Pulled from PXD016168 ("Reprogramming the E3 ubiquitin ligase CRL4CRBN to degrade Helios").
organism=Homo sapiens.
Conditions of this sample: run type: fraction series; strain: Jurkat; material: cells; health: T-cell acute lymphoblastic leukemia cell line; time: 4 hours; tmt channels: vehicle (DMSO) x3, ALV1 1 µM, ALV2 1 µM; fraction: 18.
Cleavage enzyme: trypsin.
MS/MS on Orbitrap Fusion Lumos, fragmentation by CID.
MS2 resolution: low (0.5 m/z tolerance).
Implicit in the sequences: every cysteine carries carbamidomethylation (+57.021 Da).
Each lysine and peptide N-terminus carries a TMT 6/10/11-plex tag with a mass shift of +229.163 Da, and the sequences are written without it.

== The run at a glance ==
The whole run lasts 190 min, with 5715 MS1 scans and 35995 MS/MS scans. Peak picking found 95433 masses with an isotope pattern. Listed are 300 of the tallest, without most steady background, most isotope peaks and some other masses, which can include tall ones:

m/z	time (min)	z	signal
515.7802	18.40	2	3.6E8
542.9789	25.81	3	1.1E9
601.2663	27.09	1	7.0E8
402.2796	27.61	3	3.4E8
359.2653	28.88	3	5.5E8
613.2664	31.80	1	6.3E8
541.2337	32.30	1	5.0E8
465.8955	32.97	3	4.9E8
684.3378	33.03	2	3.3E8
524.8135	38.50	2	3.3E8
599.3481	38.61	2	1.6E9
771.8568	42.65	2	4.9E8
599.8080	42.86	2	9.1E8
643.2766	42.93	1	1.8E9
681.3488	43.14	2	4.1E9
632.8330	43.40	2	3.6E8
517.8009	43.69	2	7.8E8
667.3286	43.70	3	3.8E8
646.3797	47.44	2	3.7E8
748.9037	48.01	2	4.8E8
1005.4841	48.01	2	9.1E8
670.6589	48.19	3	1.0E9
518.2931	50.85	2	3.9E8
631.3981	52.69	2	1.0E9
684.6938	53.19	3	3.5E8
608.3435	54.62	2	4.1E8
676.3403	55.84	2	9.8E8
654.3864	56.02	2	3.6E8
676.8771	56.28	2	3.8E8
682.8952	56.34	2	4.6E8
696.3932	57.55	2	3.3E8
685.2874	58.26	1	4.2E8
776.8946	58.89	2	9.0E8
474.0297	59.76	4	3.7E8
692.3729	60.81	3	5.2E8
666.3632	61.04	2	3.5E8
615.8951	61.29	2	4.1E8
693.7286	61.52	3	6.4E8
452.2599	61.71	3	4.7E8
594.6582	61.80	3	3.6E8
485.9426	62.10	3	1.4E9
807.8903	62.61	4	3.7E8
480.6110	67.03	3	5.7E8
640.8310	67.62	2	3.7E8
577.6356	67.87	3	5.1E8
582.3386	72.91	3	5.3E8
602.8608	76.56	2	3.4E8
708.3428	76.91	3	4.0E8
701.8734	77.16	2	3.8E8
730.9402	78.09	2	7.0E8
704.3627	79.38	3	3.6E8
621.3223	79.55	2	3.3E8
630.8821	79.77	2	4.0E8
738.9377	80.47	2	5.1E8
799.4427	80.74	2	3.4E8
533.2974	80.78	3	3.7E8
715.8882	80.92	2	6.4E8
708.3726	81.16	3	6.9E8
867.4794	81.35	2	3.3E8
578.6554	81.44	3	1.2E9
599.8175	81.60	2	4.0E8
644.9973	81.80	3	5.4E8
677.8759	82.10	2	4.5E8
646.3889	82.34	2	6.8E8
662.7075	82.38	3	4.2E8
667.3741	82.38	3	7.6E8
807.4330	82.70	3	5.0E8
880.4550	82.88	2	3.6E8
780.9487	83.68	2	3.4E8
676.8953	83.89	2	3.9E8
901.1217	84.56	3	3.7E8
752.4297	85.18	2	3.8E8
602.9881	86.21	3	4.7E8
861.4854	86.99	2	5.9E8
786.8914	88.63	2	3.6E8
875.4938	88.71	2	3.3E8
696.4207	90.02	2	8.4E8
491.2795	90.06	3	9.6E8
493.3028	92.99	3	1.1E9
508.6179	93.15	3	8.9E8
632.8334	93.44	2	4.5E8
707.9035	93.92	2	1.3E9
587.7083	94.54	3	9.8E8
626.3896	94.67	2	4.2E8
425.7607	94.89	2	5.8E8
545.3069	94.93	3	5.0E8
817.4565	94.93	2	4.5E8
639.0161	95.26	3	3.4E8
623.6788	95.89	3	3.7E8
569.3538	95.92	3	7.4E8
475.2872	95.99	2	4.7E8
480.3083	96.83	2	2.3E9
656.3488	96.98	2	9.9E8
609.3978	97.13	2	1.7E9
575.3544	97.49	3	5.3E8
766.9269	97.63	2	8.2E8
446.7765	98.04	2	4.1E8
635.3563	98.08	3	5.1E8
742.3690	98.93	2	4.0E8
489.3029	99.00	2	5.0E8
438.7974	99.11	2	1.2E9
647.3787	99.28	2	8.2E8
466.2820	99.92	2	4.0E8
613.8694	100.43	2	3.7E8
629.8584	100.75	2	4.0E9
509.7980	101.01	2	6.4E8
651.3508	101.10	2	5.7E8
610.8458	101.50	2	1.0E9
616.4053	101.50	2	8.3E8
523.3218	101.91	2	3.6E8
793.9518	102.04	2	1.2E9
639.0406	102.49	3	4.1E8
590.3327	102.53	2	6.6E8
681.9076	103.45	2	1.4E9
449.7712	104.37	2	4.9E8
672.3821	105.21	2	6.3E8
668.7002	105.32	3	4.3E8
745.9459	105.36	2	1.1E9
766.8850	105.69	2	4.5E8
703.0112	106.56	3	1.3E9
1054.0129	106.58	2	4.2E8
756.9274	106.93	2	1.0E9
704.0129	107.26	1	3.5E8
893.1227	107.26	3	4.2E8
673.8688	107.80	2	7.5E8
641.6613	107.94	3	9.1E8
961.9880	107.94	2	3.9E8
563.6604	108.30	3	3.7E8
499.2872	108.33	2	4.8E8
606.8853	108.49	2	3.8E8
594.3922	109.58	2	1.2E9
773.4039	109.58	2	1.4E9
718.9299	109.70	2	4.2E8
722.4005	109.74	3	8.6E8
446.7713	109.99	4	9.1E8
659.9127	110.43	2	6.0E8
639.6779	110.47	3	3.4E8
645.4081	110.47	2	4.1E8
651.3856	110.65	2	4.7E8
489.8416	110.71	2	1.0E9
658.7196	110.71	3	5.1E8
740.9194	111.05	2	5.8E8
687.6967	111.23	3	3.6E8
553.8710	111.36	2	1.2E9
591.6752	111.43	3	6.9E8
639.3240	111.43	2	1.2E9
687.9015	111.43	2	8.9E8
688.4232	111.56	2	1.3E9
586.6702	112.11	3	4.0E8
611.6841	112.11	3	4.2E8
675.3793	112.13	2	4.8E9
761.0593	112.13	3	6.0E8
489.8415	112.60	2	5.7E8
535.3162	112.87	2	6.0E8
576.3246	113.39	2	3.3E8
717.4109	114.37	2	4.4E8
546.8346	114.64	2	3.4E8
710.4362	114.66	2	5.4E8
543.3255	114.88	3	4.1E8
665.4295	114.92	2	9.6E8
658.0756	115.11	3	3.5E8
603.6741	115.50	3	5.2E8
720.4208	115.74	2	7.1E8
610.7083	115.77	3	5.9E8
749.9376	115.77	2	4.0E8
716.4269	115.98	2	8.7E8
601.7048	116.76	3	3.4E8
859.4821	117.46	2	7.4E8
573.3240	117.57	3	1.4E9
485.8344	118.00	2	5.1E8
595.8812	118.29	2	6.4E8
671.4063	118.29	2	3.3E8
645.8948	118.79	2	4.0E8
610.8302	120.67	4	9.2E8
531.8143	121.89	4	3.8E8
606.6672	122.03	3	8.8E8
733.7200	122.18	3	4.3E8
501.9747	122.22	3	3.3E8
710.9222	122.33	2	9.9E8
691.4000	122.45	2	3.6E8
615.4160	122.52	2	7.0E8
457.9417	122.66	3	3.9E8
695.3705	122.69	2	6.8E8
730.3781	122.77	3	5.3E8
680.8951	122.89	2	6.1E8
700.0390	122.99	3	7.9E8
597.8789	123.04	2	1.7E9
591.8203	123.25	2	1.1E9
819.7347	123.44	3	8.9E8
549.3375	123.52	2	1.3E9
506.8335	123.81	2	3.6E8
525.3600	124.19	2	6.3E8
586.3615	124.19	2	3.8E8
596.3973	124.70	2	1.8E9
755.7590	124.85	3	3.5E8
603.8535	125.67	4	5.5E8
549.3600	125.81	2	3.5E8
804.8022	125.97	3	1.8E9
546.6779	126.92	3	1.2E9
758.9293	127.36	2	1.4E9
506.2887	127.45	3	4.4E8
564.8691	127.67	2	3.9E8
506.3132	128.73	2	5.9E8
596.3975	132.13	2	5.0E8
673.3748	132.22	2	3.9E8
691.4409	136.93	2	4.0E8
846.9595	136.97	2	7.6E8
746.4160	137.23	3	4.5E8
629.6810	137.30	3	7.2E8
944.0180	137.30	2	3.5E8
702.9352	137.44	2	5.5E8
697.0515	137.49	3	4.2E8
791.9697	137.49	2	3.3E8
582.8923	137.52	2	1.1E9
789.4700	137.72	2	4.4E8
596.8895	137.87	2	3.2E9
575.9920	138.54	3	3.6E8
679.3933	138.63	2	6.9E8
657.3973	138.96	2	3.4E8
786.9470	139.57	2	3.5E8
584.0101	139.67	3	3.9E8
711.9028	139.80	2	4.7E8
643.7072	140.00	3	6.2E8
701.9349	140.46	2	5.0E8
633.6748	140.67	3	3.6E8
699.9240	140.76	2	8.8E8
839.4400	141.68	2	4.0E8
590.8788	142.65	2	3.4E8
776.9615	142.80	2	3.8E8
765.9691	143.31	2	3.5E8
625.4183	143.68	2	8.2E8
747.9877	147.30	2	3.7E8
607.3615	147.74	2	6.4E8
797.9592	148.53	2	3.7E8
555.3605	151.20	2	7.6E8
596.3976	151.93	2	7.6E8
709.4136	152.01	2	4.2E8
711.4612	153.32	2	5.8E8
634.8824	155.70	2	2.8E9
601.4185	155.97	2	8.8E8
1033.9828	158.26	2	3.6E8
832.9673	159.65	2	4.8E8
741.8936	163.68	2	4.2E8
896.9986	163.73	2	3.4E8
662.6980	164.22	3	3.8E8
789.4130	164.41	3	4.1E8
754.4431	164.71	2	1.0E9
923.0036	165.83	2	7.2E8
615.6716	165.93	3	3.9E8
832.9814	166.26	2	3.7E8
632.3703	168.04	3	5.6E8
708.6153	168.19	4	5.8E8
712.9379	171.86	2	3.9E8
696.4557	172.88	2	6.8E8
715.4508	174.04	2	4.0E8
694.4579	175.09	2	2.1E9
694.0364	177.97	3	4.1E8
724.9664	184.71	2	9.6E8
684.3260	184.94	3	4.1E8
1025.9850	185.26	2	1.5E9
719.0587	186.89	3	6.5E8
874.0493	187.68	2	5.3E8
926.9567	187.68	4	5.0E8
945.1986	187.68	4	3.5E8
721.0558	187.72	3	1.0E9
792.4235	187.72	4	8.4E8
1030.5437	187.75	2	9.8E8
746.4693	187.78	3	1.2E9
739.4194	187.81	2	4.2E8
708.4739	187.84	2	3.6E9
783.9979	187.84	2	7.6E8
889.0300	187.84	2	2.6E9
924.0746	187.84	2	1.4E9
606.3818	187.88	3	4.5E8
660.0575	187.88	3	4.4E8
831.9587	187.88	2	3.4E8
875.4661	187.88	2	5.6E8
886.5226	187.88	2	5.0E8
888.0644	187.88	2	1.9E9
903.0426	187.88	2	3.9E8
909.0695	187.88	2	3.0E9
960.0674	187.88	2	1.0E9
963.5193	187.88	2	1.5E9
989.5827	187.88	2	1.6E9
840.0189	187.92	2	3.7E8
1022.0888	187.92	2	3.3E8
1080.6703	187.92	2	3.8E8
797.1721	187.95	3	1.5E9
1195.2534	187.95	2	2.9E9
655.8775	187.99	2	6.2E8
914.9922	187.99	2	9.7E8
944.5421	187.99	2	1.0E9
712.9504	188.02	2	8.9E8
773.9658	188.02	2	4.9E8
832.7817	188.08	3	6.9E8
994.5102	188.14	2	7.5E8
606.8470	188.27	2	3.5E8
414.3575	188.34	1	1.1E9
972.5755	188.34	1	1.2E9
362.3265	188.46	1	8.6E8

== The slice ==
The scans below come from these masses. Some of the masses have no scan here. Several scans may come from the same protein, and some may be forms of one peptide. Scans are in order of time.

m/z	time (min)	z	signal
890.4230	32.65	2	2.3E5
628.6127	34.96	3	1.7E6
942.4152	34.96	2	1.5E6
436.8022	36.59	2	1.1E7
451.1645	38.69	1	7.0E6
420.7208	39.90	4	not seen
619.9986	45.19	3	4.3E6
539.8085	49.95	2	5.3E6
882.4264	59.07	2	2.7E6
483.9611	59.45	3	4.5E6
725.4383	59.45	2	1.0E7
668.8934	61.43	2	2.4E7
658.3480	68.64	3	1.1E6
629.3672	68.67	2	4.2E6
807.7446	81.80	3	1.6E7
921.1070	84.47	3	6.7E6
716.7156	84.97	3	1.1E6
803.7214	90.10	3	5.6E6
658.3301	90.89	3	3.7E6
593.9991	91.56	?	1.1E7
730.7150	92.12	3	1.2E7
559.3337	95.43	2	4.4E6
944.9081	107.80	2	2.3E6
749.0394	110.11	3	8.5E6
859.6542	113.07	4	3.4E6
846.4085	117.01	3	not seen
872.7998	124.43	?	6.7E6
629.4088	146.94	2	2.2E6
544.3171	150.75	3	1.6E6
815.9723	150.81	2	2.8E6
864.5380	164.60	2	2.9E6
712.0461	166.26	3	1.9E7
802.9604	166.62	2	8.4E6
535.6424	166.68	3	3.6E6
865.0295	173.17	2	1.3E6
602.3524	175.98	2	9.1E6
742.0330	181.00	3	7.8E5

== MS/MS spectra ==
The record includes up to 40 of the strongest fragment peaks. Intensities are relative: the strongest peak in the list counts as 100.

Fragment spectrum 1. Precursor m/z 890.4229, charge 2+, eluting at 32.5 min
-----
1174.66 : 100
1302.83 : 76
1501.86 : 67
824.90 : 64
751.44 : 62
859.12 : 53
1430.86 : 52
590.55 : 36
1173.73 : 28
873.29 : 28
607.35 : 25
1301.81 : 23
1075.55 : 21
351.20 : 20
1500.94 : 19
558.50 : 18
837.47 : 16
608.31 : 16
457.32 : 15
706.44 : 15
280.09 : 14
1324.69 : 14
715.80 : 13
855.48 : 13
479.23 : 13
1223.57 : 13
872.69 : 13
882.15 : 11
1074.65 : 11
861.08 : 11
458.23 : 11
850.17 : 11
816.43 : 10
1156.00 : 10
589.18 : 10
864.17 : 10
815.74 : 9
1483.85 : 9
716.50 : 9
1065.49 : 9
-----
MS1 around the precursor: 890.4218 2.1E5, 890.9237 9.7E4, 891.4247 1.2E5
Possible sequences: {"NITGTDDQVQQAM(+15.99)N": "firm"}
Peaks accounted for:
- 1173.73: b9
- 607.35: y5
- 1301.81: b10
- 351.20: y3
- 1500.94: b12
- 558.50: b3
- 457.32: b2
- 706.44: y6
- 280.09: y2
- 479.23: y4
- 1074.65: b8
- 1483.85: b12-17
- 716.50: b5

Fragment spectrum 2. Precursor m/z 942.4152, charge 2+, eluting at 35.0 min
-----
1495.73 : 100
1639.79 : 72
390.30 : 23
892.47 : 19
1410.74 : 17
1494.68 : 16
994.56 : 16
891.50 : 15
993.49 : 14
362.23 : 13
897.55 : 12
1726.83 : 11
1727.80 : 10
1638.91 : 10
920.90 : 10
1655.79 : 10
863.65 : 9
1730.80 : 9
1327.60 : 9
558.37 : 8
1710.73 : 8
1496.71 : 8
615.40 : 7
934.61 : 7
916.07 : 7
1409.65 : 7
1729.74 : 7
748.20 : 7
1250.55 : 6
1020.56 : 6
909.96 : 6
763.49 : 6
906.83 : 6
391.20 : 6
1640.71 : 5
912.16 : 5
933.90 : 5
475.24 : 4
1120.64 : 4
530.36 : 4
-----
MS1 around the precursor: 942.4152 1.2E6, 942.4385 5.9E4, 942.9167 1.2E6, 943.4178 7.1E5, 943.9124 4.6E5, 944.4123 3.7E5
Possible sequences: {"CPAGFEGATCENDAR": "firm"}
Peaks accounted for:
- 1495.73: a12
- 390.30: b1
- 1494.68: y14
- 891.50: b6
- 993.49: y9
- 362.23: a1
- 1638.91: b13
- 863.65: a6
- 558.37: b3
- 615.40: b4
- 1409.65: b11
- 748.20: y14^2
- 391.20: b1+i
- 475.24: y4
- 1120.64: b9
- 530.36: a3

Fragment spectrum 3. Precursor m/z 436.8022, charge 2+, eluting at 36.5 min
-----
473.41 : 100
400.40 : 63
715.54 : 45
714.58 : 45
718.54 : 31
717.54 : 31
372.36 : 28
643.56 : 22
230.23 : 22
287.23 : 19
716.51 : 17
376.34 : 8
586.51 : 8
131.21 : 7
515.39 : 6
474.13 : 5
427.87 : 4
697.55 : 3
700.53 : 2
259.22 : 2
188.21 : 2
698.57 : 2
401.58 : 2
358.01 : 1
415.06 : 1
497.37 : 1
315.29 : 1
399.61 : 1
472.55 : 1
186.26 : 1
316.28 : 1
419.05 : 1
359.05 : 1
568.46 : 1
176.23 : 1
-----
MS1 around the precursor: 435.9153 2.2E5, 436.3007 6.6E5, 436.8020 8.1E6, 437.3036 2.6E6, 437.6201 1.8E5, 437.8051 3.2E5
Possible sequences: unassigned

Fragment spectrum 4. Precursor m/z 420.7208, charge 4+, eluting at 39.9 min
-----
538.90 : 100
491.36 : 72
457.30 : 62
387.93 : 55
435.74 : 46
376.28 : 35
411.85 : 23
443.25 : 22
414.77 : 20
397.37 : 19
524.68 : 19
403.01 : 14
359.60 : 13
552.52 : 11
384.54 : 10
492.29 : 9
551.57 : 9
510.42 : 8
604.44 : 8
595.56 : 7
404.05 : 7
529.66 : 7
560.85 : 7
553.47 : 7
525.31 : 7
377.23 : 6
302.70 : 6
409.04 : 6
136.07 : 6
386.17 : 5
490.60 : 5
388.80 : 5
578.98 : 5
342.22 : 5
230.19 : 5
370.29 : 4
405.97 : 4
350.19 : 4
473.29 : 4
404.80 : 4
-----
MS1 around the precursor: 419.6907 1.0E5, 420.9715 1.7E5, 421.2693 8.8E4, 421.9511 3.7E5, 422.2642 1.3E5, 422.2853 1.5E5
Possible sequences: {"YMHDHYLDK": "firm"}
Peaks accounted for:
- 538.90: b6^2
- 491.36: y2
- 457.30: b5^2
- 435.74: b8^3
- 376.28: y1
- 397.37: b7^3
- 359.60: b6^3
- 384.54: y4^2
- 492.29: y2+i
- 510.42: y6^2
- 604.44: y3
- 595.56: b7^2
- 377.23: y1+i
- 136.07: Y immonium
- 578.98: y7^2

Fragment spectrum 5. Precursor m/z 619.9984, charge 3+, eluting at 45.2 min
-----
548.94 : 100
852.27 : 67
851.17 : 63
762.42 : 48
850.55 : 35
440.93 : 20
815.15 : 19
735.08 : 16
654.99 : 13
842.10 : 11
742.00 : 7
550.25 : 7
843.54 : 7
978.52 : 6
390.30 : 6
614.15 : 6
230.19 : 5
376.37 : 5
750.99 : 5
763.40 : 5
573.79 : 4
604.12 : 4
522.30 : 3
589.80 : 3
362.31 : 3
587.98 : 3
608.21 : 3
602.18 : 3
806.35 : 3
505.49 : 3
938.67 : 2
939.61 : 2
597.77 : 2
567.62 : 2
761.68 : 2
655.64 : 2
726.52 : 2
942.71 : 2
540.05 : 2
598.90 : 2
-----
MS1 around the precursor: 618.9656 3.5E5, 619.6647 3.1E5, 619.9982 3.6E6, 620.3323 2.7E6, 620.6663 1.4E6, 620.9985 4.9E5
Possible sequences: {"CCPDSEFKK": "firm"}
Peaks accounted for:
- 548.94: y5^2
- 762.42: b4
- 440.93: y3^2
- 735.08: y8^2
- 654.99: y7^2
- 742.00: b8^2
- 550.25: b2
- 978.52: b6
- 390.30: b1
- 376.37: y1
- 763.40: b4+i
- 522.30: a2
- 362.31: a1
- 505.49: y4^2

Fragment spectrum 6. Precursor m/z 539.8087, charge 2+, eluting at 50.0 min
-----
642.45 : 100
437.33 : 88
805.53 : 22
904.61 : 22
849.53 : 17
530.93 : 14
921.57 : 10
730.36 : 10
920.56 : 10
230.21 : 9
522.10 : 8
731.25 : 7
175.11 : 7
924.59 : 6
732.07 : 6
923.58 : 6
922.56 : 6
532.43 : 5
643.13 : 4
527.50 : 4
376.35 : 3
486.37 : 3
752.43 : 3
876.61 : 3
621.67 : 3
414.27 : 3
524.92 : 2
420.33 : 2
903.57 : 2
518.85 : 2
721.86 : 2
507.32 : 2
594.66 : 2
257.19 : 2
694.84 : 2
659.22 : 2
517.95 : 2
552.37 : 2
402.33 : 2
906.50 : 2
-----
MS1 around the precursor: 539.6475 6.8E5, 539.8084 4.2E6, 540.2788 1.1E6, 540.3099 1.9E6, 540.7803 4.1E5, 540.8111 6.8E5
Possible sequences: {"PSIDYVR": "firm"}
Peaks accounted for:
- 642.45: b4
- 437.33: y3
- 805.53: b5
- 904.61: b6
- 530.93: p-18^2
- 175.11: y1
- 527.50: b3
- 752.43: y6
- 876.61: a6
- 414.27: b2
- 420.33: y3-17
- 257.19: y2-17
- 552.37: y4

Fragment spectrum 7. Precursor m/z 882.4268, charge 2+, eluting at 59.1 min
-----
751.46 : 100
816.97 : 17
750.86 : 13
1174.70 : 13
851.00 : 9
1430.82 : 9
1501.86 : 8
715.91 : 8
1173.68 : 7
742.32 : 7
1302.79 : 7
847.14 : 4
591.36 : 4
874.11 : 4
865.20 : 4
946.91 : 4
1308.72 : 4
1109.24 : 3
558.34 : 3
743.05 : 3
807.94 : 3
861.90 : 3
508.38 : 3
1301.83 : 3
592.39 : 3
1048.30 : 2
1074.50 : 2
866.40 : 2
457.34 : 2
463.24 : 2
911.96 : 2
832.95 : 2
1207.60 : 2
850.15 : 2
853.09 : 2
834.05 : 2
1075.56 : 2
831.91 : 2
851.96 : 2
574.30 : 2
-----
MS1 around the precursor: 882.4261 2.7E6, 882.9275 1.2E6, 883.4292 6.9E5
Compared with scan 1, the neutral mass is about 15.99 Da lighter. Shared peaks include that scan's b2, b3, b8, b9 and b10. Shifted by that mass: scan 1's y4 to 463.24, y5 to 591.36.
Possible sequences: {"NITGTDDQVQQAMN": "good"}
Peaks accounted for:
- 1173.68: b9
- 591.36: y5
- 558.34: b3
- 1301.83: b10
- 1074.50: b8
- 457.34: b2
- 463.24: y4
- 1075.56: b8+i
- 574.30: y5-17

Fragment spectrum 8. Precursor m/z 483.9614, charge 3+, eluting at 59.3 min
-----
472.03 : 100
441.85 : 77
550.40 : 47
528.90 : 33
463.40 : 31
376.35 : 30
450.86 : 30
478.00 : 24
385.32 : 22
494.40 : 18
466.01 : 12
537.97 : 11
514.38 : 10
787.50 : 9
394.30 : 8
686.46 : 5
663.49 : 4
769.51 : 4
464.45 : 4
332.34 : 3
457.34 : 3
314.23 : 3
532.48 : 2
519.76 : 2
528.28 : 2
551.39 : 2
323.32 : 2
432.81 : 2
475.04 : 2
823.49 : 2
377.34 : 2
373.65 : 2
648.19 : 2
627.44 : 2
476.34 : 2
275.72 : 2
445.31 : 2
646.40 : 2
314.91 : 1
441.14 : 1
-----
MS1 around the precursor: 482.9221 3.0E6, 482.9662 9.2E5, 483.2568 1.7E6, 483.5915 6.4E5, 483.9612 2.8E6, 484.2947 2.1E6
Possible sequences: {"NIAGTTLSSK": "firm"}
Peaks accounted for:
- 441.85: b7-18^2
- 550.40: y3
- 528.90: b9-18^2
- 463.40: y2
- 376.35: y1
- 450.86: b7^2
- 478.00: p-18^3
- 385.32: b6-18^2
- 494.40: b8^2
- 537.97: b9^2
- 787.50: b6
- 394.30: b6^2
- 686.46: b5
- 663.49: y4
- 769.51: b6-18
- 464.45: y2+i
- 332.34: y4^2
- 457.34: b2
- 532.48: y3-18
- 528.28: b3
- 551.39: y3+i
- 377.34: y1+i

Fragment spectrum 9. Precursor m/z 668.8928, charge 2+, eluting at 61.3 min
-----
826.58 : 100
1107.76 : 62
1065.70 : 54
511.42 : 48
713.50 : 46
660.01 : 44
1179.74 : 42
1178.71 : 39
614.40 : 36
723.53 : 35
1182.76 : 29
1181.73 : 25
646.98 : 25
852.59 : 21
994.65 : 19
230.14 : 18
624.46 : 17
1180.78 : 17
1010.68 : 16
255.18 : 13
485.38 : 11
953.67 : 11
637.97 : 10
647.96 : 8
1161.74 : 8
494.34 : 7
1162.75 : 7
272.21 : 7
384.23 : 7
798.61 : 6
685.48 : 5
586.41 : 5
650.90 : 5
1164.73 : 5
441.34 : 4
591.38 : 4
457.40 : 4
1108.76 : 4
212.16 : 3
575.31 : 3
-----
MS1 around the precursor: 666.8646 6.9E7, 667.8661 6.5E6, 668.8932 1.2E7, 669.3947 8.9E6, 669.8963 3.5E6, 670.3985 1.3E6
Possible sequences: {"PGTEVIPAAPR": "firm"}
Peaks accounted for:
- 826.58: b6
- 1065.70: b9
- 511.42: y5
- 713.50: b5
- 660.01: p-18^2
- 614.40: b4
- 723.53: y7
- 852.59: y8
- 994.65: b8
- 624.46: y6
- 1010.68: y10
- 255.18: y2-17
- 485.38: b3
- 953.67: y9
- 494.34: y5-17
- 1162.75: b10
- 272.21: y2
- 384.23: b2
- 798.61: a6
- 685.48: a5
- 586.41: a4
- 457.40: a3

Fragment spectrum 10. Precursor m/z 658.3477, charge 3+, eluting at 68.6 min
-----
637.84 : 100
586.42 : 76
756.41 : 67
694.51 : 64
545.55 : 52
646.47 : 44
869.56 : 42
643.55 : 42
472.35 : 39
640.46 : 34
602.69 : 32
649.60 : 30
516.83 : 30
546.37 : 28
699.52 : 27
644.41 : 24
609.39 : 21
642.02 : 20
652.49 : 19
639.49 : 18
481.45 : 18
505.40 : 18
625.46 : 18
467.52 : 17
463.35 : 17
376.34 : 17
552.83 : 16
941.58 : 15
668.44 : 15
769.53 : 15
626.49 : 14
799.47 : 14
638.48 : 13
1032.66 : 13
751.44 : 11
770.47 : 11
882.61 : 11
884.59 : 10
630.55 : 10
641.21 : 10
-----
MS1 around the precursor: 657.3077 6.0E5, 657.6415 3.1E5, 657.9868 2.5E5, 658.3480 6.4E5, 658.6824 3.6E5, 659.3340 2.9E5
Possible sequences: {"PQTSPEYGQGINPISR": "firm"}
Peaks accounted for:
- 637.84: b10^2
- 586.42: y5
- 756.41: y7
- 694.51: b11^2
- 545.55: b8^2
- 869.56: b6
- 643.55: b4
- 472.35: y4
- 699.52: y6
- 609.39: b9^2
- 652.49: p-18^3
- 625.46: b4-18
- 552.83: y10^2
- 941.58: y9
- 1032.66: b7
- 884.59: y8

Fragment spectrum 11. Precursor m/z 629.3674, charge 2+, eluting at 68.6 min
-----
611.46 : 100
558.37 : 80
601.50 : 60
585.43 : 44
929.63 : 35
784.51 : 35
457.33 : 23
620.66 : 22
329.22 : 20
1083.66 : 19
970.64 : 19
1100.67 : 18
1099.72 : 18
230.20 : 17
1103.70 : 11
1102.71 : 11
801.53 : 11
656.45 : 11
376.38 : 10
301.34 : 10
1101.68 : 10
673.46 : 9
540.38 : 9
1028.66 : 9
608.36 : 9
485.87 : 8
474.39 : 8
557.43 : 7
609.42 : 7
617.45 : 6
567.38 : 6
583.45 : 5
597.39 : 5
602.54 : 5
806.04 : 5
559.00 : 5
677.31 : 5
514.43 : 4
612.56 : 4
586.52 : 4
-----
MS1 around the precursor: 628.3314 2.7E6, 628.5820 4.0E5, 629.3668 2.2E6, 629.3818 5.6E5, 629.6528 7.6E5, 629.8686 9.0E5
Possible sequences: {"VQQAQWLR": "firm"}
Peaks accounted for:
- 585.43: b3
- 929.63: y7
- 784.51: b5
- 457.33: b2
- 620.66: p-18^2
- 329.22: b1
- 1083.66: b7
- 970.64: b6
- 801.53: y6
- 656.45: b4
- 301.34: a1
- 673.46: y5
- 474.39: y3
- 557.43: a3
- 567.38: b3-18
- 586.52: b3+i

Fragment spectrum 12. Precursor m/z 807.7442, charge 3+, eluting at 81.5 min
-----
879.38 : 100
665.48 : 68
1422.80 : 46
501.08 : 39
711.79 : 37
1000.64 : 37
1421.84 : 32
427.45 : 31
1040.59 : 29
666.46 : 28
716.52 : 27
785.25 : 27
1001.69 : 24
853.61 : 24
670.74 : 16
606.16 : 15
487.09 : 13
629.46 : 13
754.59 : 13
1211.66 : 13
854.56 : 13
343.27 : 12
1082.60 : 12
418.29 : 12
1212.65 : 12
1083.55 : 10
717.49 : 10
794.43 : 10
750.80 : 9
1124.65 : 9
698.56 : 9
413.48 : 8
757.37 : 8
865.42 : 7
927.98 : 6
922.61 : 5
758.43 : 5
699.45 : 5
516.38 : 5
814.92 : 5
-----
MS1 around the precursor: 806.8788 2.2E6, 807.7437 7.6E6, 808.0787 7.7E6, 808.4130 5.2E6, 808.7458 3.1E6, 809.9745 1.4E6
Possible sequences: {"ANTLSHFPIECQEPPQPAR": "firm"}
Peaks accounted for:
- 879.38: b13^2
- 665.48: y6
- 501.08: b7^2
- 711.79: y12^2
- 1000.64: b7
- 1421.84: y12
- 427.45: b6^2
- 666.46: y6+i
- 716.52: b5
- 785.25: y13^2
- 1001.69: b7+i
- 853.61: b6 or y14^2
- 670.74: b10^2
- 606.16: b9^2
- 629.46: b4
- 1211.66: y10
- 343.27: y3
- 1082.60: y9
- 1212.65: y10+i
- 1083.55: y9+i
- 717.49: b5+i
- 794.43: y7
- 750.80: b11^2
- 698.56: b5-18
- 922.61: y8
- 516.38: b3

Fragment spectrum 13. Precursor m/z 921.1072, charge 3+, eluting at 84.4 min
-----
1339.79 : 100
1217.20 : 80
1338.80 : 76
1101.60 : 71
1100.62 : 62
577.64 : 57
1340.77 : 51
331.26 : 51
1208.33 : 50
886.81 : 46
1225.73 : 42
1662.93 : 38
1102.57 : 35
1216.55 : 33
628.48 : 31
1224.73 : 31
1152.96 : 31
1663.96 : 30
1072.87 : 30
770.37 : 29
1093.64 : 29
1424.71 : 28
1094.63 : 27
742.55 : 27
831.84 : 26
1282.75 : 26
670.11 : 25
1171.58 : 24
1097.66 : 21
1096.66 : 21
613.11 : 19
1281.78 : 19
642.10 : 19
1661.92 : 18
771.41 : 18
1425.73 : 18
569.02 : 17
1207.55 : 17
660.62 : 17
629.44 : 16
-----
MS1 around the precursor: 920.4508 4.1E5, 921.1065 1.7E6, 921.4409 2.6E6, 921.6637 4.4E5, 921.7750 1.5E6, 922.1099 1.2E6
Possible sequences: {"VDLAGGPEQGAGGPPEPQQQCQPGAS": "good"}
Peaks accounted for:
- 1338.80: b13
- 1100.62: y10
- 577.64: b10^2
- 331.26: y4
- 1216.55: b22^2
- 628.48: b4
- 1224.73: b11
- 742.55: b6
- 831.84: b16^2
- 670.11: b13^2
- 1096.66: b9
- 613.11: b11^2
- 1281.78: b12
- 1661.92: b16
- 629.44: b4+i

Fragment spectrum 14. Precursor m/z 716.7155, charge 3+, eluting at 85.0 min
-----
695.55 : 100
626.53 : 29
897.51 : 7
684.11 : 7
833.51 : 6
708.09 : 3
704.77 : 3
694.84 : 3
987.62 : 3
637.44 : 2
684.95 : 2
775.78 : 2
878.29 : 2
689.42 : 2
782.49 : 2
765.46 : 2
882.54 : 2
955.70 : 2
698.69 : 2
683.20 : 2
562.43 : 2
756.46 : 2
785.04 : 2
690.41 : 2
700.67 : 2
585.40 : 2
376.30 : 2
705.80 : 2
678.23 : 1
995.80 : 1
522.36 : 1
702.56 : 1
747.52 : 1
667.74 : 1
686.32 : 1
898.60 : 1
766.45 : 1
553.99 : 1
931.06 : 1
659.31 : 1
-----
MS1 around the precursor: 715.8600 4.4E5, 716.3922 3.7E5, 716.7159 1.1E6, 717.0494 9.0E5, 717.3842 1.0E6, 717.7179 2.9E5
Possible sequences: {"YEIM(+15.99)DGAPVRGESIPIR": "firm"}
Peaks accounted for:
- 626.53: y12^2
- 897.51: b5
- 684.11: y13^2
- 987.62: b16^2
- 689.42: b10^2
- 882.54: b14^2
- 898.60: b5+i

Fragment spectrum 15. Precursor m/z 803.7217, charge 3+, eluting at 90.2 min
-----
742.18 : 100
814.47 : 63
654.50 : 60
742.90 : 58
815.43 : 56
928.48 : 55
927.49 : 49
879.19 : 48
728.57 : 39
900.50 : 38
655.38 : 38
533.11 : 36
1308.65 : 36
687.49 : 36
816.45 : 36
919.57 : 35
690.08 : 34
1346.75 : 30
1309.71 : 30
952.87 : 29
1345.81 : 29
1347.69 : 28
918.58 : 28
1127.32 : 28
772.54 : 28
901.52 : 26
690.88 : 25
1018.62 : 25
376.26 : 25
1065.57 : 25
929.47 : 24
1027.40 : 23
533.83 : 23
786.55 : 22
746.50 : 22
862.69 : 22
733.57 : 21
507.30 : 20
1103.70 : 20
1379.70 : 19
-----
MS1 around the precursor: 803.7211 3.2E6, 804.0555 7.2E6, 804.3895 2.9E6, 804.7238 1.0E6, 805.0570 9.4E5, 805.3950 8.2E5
Possible sequences: {"QSIESGSIAGGEHLCFMGSGR": "good"}
Peaks accounted for:
- 742.18: b13^2
- 814.47: y7
- 654.50: y6 or y12^2
- 927.49: y8
- 533.11: y9^2
- 687.49: b4
- 690.08: y13^2
- 1346.75: b12+i
- 1345.81: b12
- 918.58: b7
- 376.26: y4
- 746.50: y14^2 or a5
- 507.30: y5

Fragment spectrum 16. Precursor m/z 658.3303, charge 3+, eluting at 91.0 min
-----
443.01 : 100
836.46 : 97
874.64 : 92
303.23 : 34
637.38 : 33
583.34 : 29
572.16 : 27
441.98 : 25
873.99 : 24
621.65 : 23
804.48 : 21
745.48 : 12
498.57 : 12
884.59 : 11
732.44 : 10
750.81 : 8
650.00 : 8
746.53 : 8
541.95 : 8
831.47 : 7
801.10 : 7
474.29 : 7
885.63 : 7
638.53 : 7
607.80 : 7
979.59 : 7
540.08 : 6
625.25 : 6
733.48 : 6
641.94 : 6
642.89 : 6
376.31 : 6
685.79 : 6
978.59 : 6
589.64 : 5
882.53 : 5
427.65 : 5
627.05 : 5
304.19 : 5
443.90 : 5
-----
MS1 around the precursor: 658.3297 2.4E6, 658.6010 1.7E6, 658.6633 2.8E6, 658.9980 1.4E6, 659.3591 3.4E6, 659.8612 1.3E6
Possible sequences: {"EDLSAHLM(+15.99)VAGWDQR": "firm"}
Peaks accounted for:
- 303.23: y2
- 572.16: b8^2
- 441.98: b6^2
- 621.65: b9^2
- 745.48: b5
- 498.57: b7^2
- 732.44: y6
- 750.81: y13^2
- 746.53: b5+i
- 831.47: y7
- 474.29: b2
- 733.48: y6+i
- 978.59: y8
- 882.53: b6

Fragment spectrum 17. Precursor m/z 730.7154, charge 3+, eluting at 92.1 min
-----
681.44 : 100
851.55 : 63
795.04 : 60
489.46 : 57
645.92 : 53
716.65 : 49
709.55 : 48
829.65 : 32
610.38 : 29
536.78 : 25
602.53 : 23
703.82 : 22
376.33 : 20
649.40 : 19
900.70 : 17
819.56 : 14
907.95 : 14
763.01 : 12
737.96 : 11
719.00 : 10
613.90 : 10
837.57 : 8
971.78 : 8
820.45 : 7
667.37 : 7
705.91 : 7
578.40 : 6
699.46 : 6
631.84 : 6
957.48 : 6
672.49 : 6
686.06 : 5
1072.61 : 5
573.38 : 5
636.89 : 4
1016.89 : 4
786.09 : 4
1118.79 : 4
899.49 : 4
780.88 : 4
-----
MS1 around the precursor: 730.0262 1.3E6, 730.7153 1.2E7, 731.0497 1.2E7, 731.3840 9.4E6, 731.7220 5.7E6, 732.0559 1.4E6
Possible sequences: {"DVESCHDM(+15.99)AALNILK": "firm"}
Peaks accounted for:
- 681.44: b10^2
- 851.55: b13^2
- 795.04: b12^2
- 489.46: y2
- 645.92: b9^2
- 716.65: y4
- 829.65: y5
- 610.38: b8^2
- 536.78: b7^2
- 602.53: y3
- 376.33: y1
- 900.70: y6
- 907.95: b14^2
- 737.96: b11^2
- 971.78: y7
- 820.45: b5
- 699.46: y4-17
- 957.48: b6
- 672.49: b10-18^2
- 686.06: y10^2
- 1072.61: b7
- 573.38: b3
- 636.89: b9-18^2
- 786.09: b12-18^2
- 1118.79: y8

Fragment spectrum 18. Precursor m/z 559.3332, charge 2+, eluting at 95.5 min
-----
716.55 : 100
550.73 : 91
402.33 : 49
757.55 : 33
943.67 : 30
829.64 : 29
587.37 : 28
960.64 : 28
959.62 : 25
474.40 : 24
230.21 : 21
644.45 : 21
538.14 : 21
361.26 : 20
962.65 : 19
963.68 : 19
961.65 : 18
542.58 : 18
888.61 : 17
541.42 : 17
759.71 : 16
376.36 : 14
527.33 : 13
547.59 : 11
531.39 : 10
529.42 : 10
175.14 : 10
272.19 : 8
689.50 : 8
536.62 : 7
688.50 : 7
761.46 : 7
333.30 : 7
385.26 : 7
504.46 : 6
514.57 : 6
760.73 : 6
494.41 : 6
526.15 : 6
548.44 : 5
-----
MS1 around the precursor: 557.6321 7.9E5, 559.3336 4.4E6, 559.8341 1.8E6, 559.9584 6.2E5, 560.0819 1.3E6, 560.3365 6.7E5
Possible sequences: {"MLLEINR": "firm"}
Peaks accounted for:
- 716.55: b4
- 550.73: p-18^2
- 402.33: y3
- 757.55: y6
- 943.67: b6
- 829.64: b5
- 587.37: b3
- 474.40: b2
- 644.45: y5
- 361.26: b1
- 531.39: y4
- 175.14: y1
- 272.19: y2-17
- 688.50: a4
- 333.30: a1
- 385.26: y3-17

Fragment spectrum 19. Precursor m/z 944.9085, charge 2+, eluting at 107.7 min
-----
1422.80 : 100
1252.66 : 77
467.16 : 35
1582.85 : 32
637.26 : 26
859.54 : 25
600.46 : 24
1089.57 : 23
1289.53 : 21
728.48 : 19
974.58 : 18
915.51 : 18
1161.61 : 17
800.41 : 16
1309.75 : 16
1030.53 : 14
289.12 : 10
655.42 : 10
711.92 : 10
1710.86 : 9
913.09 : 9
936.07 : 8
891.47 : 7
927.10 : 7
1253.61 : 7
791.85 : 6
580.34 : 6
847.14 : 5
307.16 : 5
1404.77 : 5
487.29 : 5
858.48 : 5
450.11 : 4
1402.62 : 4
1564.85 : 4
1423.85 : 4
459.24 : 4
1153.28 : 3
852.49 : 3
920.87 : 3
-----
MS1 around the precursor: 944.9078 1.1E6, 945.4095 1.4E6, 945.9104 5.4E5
Possible sequences: {"EQIQMDDYGLCQC": "firm"}
Peaks accounted for:
- 1422.80: b10
- 1252.66: b8
- 467.16: y3
- 1582.85: b11
- 637.26: y5
- 859.54: b5
- 600.46: b3
- 1089.57: b7
- 1289.53: y10
- 728.48: b4
- 974.58: b6
- 915.51: y7
- 1161.61: y9
- 800.41: y6
- 1309.75: b9
- 1030.53: y8
- 289.12: y2-18
- 1710.86: b12
- 936.07: p-18^2
- 1253.61: b8+i
- 580.34: y4
- 307.16: y2
- 1404.77: b10-18
- 487.29: b2
- 450.11: y3-17
- 1402.62: y11
- 1564.85: b11-18
- 1423.85: b10+i
- 459.24: a2

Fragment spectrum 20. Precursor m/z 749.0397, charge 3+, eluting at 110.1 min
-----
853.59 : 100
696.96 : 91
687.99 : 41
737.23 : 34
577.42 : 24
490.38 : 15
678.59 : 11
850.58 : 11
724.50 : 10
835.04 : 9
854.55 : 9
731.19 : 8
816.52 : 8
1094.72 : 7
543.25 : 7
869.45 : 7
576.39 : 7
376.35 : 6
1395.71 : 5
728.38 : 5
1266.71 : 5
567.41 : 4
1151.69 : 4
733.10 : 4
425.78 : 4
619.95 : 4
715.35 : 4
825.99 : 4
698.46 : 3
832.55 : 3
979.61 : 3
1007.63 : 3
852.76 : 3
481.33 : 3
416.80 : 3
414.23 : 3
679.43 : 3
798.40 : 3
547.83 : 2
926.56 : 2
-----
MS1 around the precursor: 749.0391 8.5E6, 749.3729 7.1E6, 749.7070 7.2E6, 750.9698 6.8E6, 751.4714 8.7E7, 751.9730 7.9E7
Possible sequences: {"VTFFEPGSGDEN(+0.98)GTSNK": "good"}
Peaks accounted for:
- 853.59: b5
- 696.96: y12^2
- 687.99: y12-18^2
- 577.42: y3 or b3
- 490.38: y2
- 678.59: y4
- 850.58: y6
- 724.50: b4
- 835.04: y14^2 or b14^2
- 854.55: b5+i
- 869.45: b15-18^2
- 376.35: y1
- 1395.71: b11
- 1266.71: b10
- 425.78: y6^2
- 619.95: y10^2
- 698.46: b11^2
- 832.55: y6-18
- 979.61: y7
- 1007.63: b7
- 679.43: y4+i
- 926.56: b16-18^2

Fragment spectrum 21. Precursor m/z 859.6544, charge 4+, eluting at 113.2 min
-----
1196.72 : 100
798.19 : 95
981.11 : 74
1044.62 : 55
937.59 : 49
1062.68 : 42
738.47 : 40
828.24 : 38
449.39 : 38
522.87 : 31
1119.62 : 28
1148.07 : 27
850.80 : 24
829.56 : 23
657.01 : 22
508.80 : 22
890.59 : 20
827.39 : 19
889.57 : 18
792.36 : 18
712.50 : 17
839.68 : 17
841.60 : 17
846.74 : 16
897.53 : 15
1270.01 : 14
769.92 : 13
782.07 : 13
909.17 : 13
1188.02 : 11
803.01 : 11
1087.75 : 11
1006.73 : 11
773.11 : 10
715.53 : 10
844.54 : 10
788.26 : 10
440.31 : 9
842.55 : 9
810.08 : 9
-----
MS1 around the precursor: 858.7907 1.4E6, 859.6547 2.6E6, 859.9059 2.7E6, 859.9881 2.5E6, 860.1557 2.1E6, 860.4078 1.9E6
Possible sequences: {"NVHTTDFPGNYSGYDDAWDQDRFEK": "firm"}
Peaks accounted for:
- 1196.72: y18^2
- 798.19: y18^3
- 981.11: y14^2
- 1044.62: b7
- 937.59: y13^2
- 1062.68: y15^2
- 738.47: b11^2
- 449.39: b6^2
- 522.87: b7^2
- 1119.62: y16^2
- 1148.07: y17^2
- 657.01: b10^2
- 827.39: y11^2
- 712.50: y9^2
- 897.53: b6
- 1270.01: y19^2
- 769.92: y10^2
- 782.07: b12^2
- 909.17: y12^2
- 773.11: b12-18^2

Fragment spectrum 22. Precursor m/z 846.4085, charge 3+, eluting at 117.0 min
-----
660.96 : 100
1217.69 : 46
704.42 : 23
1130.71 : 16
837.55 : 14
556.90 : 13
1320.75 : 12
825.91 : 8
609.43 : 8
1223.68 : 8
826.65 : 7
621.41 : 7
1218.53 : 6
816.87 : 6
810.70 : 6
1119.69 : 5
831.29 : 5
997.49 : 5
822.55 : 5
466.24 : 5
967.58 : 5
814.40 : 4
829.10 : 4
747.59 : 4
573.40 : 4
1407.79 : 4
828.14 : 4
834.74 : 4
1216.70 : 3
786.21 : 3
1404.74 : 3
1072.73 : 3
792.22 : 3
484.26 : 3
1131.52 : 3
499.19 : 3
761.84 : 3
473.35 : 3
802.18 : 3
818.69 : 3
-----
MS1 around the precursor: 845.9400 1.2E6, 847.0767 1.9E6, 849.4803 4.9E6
Possible sequences: {"GSVYETTYSPPECPFCGK": "good"}
Peaks accounted for:
- 660.96: y9^2
- 1217.69: b9
- 704.42: y10^2
- 1130.71: b8
- 837.55: y5
- 556.90: b8-18^2
- 1320.75: y9
- 609.43: b9^2
- 1223.68: y8
- 1218.53: b9+i
- 997.49: y6
- 967.58: b7
- 1407.79: y10
- 786.21: y11^2
- 1072.73: b17-18^2
- 1131.52: b8+i
- 473.35: b3

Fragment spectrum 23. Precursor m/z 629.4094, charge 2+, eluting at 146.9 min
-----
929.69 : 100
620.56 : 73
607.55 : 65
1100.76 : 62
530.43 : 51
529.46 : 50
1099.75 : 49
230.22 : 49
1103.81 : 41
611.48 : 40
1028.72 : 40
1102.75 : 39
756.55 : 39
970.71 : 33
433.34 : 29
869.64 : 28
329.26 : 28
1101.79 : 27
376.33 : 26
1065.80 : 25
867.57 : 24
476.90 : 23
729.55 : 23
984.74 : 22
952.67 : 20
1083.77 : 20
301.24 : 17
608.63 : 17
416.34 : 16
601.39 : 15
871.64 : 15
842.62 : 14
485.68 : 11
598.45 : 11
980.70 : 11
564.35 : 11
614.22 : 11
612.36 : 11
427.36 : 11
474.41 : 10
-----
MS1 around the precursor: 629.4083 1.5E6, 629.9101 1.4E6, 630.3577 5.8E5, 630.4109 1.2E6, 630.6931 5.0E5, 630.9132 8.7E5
Possible sequences: {"SQLVTLLVR": "speculative"}
Peaks accounted for:
- 620.56: p-18^2
- 530.43: a3
- 1065.80: b8-18
- 984.74: b7
- 1083.77: b8
- 301.24: y5^2
- 601.39: y5
- 871.64: b6
- 427.36: b2-18

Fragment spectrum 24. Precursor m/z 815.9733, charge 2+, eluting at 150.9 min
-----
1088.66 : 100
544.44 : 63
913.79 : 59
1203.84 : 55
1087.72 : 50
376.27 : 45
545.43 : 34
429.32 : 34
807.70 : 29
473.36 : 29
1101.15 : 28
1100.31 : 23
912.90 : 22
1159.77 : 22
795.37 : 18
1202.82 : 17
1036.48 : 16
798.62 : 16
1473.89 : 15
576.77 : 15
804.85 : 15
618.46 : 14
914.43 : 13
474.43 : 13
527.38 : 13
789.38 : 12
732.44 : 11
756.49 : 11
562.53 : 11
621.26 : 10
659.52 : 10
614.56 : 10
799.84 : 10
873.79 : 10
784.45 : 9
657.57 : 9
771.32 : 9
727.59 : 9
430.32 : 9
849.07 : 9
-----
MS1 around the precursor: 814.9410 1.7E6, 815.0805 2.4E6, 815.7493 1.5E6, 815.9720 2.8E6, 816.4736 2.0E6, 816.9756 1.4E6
Possible sequences: {"AQPWLFDAPK": "firm"}
Peaks accounted for:
- 1088.66: y7-17
- 544.44: y3
- 1087.72: b7
- 376.27: y1
- 429.32: b2
- 473.36: y2
- 1202.82: y8
- 527.38: y3-17
- 659.52: y4
- 430.32: b2+i

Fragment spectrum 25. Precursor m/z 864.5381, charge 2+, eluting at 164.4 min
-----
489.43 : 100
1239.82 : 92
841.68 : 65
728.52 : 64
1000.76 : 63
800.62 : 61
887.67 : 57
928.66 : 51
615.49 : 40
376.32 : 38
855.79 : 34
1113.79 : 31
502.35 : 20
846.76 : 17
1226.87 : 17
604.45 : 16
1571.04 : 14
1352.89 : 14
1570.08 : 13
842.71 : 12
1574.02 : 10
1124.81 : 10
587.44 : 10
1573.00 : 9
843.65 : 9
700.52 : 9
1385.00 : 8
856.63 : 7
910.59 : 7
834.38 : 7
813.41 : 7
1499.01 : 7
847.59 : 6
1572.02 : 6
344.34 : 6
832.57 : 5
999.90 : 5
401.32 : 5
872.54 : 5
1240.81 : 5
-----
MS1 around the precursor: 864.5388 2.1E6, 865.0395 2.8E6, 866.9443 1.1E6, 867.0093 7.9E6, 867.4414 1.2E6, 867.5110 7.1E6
Possible sequences: {"NGTLILSPVDIK": "firm"}
Peaks accounted for:
- 489.43: y2
- 1239.82: b10
- 841.68: b6
- 728.52: b5
- 1000.76: y7
- 800.62: y5
- 887.67: y6
- 928.66: b7
- 615.49: b4
- 376.32: y1
- 855.79: p-18^2
- 1113.79: y8
- 502.35: b3
- 1226.87: y9
- 604.45: y3
- 1352.89: b11
- 842.71: b6+i
- 1124.81: b9
- 587.44: a4 or y3-17
- 700.52: a5
- 1385.00: y11
- 910.59: b7-18
- 344.34: b1
- 401.32: b2
- 1240.81: b10+i

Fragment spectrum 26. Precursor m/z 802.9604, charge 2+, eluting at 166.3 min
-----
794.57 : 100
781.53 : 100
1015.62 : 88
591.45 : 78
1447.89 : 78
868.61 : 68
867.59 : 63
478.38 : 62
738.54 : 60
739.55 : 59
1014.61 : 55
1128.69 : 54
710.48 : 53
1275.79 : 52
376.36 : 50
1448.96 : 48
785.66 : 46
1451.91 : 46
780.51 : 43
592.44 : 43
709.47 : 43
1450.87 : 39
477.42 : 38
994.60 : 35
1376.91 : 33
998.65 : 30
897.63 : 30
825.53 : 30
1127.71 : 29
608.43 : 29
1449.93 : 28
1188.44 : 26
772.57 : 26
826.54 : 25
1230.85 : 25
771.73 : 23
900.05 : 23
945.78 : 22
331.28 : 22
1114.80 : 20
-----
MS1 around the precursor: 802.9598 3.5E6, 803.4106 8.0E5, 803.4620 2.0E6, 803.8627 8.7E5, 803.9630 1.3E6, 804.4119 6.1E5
Possible sequences: {"TFLFSATMTK": "firm"}
Peaks accounted for:
- 591.45: b3
- 867.59: y6
- 478.38: b2
- 738.54: b4
- 1014.61: y7
- 1128.69: b8
- 710.48: a4
- 376.36: y1
- 780.51: y5
- 709.47: y4
- 477.42: y2
- 825.53: b5
- 1127.71: y8
- 608.43: y3
- 331.28: b1

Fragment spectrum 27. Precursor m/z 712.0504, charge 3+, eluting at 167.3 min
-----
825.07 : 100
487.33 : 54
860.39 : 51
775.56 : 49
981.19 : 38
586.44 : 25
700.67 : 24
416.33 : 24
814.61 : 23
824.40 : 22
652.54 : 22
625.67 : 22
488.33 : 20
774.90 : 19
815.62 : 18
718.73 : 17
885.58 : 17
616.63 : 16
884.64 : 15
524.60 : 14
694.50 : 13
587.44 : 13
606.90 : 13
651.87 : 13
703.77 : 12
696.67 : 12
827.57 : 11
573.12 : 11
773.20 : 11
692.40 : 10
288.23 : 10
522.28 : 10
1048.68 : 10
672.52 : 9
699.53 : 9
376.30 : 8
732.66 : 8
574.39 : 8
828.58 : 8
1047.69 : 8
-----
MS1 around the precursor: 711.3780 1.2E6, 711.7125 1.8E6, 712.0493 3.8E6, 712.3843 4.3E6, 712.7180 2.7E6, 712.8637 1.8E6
Possible sequences: {"IIADNAGYDSADLVAQLR": "firm"}
Peaks accounted for:
- 487.33: y4
- 860.39: b15^2
- 586.44: y5
- 416.33: y3
- 814.61: y7
- 824.40: b14^2
- 625.67: b10^2 or y11^2
- 488.33: y4+i
- 774.90: b13^2
- 718.73: b12^2
- 885.58: y8
- 884.64: b7
- 651.87: b11-18^2
- 827.57: b6
- 288.23: y2
- 699.53: y6
- 1047.69: b8

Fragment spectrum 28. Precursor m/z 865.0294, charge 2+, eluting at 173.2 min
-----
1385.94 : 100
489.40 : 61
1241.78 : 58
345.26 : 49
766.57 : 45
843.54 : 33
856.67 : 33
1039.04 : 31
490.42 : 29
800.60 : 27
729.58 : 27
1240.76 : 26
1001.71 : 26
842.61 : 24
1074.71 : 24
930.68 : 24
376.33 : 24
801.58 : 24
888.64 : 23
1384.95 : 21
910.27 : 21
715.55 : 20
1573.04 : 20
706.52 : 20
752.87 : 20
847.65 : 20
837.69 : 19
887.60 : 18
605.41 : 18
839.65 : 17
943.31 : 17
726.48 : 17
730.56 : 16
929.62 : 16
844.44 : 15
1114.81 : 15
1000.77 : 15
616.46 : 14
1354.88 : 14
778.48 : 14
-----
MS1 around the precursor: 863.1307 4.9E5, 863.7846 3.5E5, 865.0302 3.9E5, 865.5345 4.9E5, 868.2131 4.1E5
Compared with scan 25, the neutral mass is about 0.98 Da heavier. Recurring here: scan 25's y1, y2, y5, y6, y7 and y11.
Possible sequences: {"N(+0.98)GTLILSPVDIK": "firm"}
Peaks accounted for:
- 489.40: y2
- 345.26: b1
- 800.60: y5
- 729.58: b5
- 1240.76: b10
- 842.61: b6
- 376.33: y1
- 1384.95: y11
- 887.60: y6
- 730.56: b5+i
- 929.62: b7
- 1000.77: y7
- 616.46: b4

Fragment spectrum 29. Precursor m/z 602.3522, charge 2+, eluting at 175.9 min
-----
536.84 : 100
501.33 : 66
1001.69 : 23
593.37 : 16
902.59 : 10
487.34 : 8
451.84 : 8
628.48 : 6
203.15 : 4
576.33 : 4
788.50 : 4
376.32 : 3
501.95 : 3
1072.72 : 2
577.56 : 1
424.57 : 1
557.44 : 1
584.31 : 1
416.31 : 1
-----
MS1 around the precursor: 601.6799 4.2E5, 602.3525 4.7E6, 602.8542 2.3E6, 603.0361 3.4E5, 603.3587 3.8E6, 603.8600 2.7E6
Possible sequences: {"LTLACGGVAL": "firm"}
Peaks accounted for:
- 1001.69: b8
- 593.37: p-18^2
- 902.59: b7
- 628.48: b4
- 203.15: y2
- 576.33: y6
- 788.50: b5
- 1072.72: b9
- 557.44: b3

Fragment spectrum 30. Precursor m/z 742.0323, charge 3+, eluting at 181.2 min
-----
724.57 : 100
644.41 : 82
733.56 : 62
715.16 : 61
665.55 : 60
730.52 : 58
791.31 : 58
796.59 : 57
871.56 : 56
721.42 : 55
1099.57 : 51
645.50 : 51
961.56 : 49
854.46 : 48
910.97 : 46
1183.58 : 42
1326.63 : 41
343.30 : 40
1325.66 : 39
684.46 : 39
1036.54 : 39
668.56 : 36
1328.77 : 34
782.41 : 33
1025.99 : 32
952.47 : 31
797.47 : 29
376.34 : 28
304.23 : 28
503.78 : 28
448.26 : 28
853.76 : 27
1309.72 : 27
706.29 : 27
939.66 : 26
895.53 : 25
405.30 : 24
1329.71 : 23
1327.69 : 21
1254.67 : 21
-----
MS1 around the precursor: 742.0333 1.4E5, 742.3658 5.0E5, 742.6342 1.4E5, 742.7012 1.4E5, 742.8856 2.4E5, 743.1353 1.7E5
Possible sequences: {"LPGFPTQDDEVM(+15.99)MLTER": "tentative", "LPGFPTQDDEVMM(+15.99)LTER": "speculative"}
These differ only in where the modification sits.
Peaks accounted for (first sequence):
- 644.41: b4
- 715.16: b11^2
- 665.55: b10^2
- 791.31: y13^2
- 796.59: y6
- 343.30: b1
- 1025.99: b16^2
- 797.47: y6+i
- 304.23: y2
- 503.78: y8-18^2
- 448.26: y7^2
- 853.76: b13^2
- 706.29: b11-18^2 or b11-17^2
- 895.53: y7
- 405.30: y3
- 1254.67: y10

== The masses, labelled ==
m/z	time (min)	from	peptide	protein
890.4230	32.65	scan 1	NITGTDDQVQQAM(+15.99)N	PUS7
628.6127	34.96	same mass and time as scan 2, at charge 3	CPAGFEGATCENDAR	NOTCH1
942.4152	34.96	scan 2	CPAGFEGATCENDAR	NOTCH1
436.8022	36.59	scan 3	unknown	-
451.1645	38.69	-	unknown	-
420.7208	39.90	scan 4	YMHDHYLDK	CHSY1 (or a close relative)
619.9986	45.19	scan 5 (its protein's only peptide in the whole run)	CCPDSEFKK	XAF1 (rests on one peptide)
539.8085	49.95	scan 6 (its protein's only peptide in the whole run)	PSIDYVR	LANCL2 (rests on one peptide)
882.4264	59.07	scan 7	NITGTDDQVQQAMN	PUS7
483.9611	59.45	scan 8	NIAGTTLSSK	CCT2
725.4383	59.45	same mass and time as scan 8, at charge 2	NIAGTTLSSK	CCT2
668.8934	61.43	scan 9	PGTEVIPAAPR	FLYWCH2
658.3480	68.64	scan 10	PQTSPEYGQGINPISR	STAU1
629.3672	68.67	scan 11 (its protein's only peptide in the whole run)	VQQAQWLR	TROAP (rests on one peptide)
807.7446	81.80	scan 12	ANTLSHFPIECQEPPQPAR	TBC1D1
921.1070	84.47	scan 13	VDLAGGPEQGAGGPPEPQQQCQPGAS	GPSM1
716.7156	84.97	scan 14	YEIM(+15.99)DGAPVRGESIPIR	VPS26B
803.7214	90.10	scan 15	QSIESGSIAGGEHLCFMGSGR	TBC1D23
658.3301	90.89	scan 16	EDLSAHLM(+15.99)VAGWDQR	PSMB9
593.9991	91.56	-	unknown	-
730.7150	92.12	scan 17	DVESCHDM(+15.99)AALNILK	STAU1
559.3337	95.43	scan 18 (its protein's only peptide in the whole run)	MLLEINR	IQCB1 (rests on one peptide)
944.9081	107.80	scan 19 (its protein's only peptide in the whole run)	EQIQMDDYGLCQC	GLMN (rests on one peptide)
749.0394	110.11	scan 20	VTFFEPGSGDEN(+0.98)GTSNK	STAU1
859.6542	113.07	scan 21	NVHTTDFPGNYSGYDDAWDQDRFEK	POLR1C
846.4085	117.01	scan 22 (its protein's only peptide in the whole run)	GSVYETTYSPPECPFCGK	ZUP1 (rests on one peptide)
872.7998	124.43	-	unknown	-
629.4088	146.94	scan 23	SQLVTLLVR (only a guess)	CLCN6, if the peptide is right
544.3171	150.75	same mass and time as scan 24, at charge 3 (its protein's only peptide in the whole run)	AQPWLFDAPK	NUDT22 (rests on one peptide)
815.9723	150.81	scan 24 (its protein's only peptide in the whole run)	AQPWLFDAPK	NUDT22 (rests on one peptide)
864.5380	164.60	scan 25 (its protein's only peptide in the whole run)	NGTLILSPVDIK	FSAF1 (rests on one peptide)
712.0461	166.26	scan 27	IIADNAGYDSADLVAQLR	CCT2
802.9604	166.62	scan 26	TFLFSATMTK	DDX47
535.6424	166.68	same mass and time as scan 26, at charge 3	TFLFSATMTK	DDX47
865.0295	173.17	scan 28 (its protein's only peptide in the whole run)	N(+0.98)GTLILSPVDIK	FSAF1 (rests on one peptide)
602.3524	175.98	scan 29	LTLACGGVAL	CCT6A
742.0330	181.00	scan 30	LPGFPTQDDEVM(+15.99)MLTER (site uncertain)	DDX47

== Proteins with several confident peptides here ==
- Scans 8 and 27: 2 peptides of T-complex protein 1 subunit beta (CCT2, P78371). These scans cover residues 161-170 and 449-466 of its 535 residues.
- Scans 10, 17 and 20: 3 peptides of Double-stranded RNA-binding protein Staufen homolog 1 (STAU1, O95793). These scans cover residues 275-290, 383-399 and 537-551 of its 577 residues.
- Scans 26 and 30: 2 peptides of Probable ATP-dependent RNA helicase DDX47 (DDX47, Q9H0S4). These scans cover residues 201-210 and 386-402 of its 455 residues.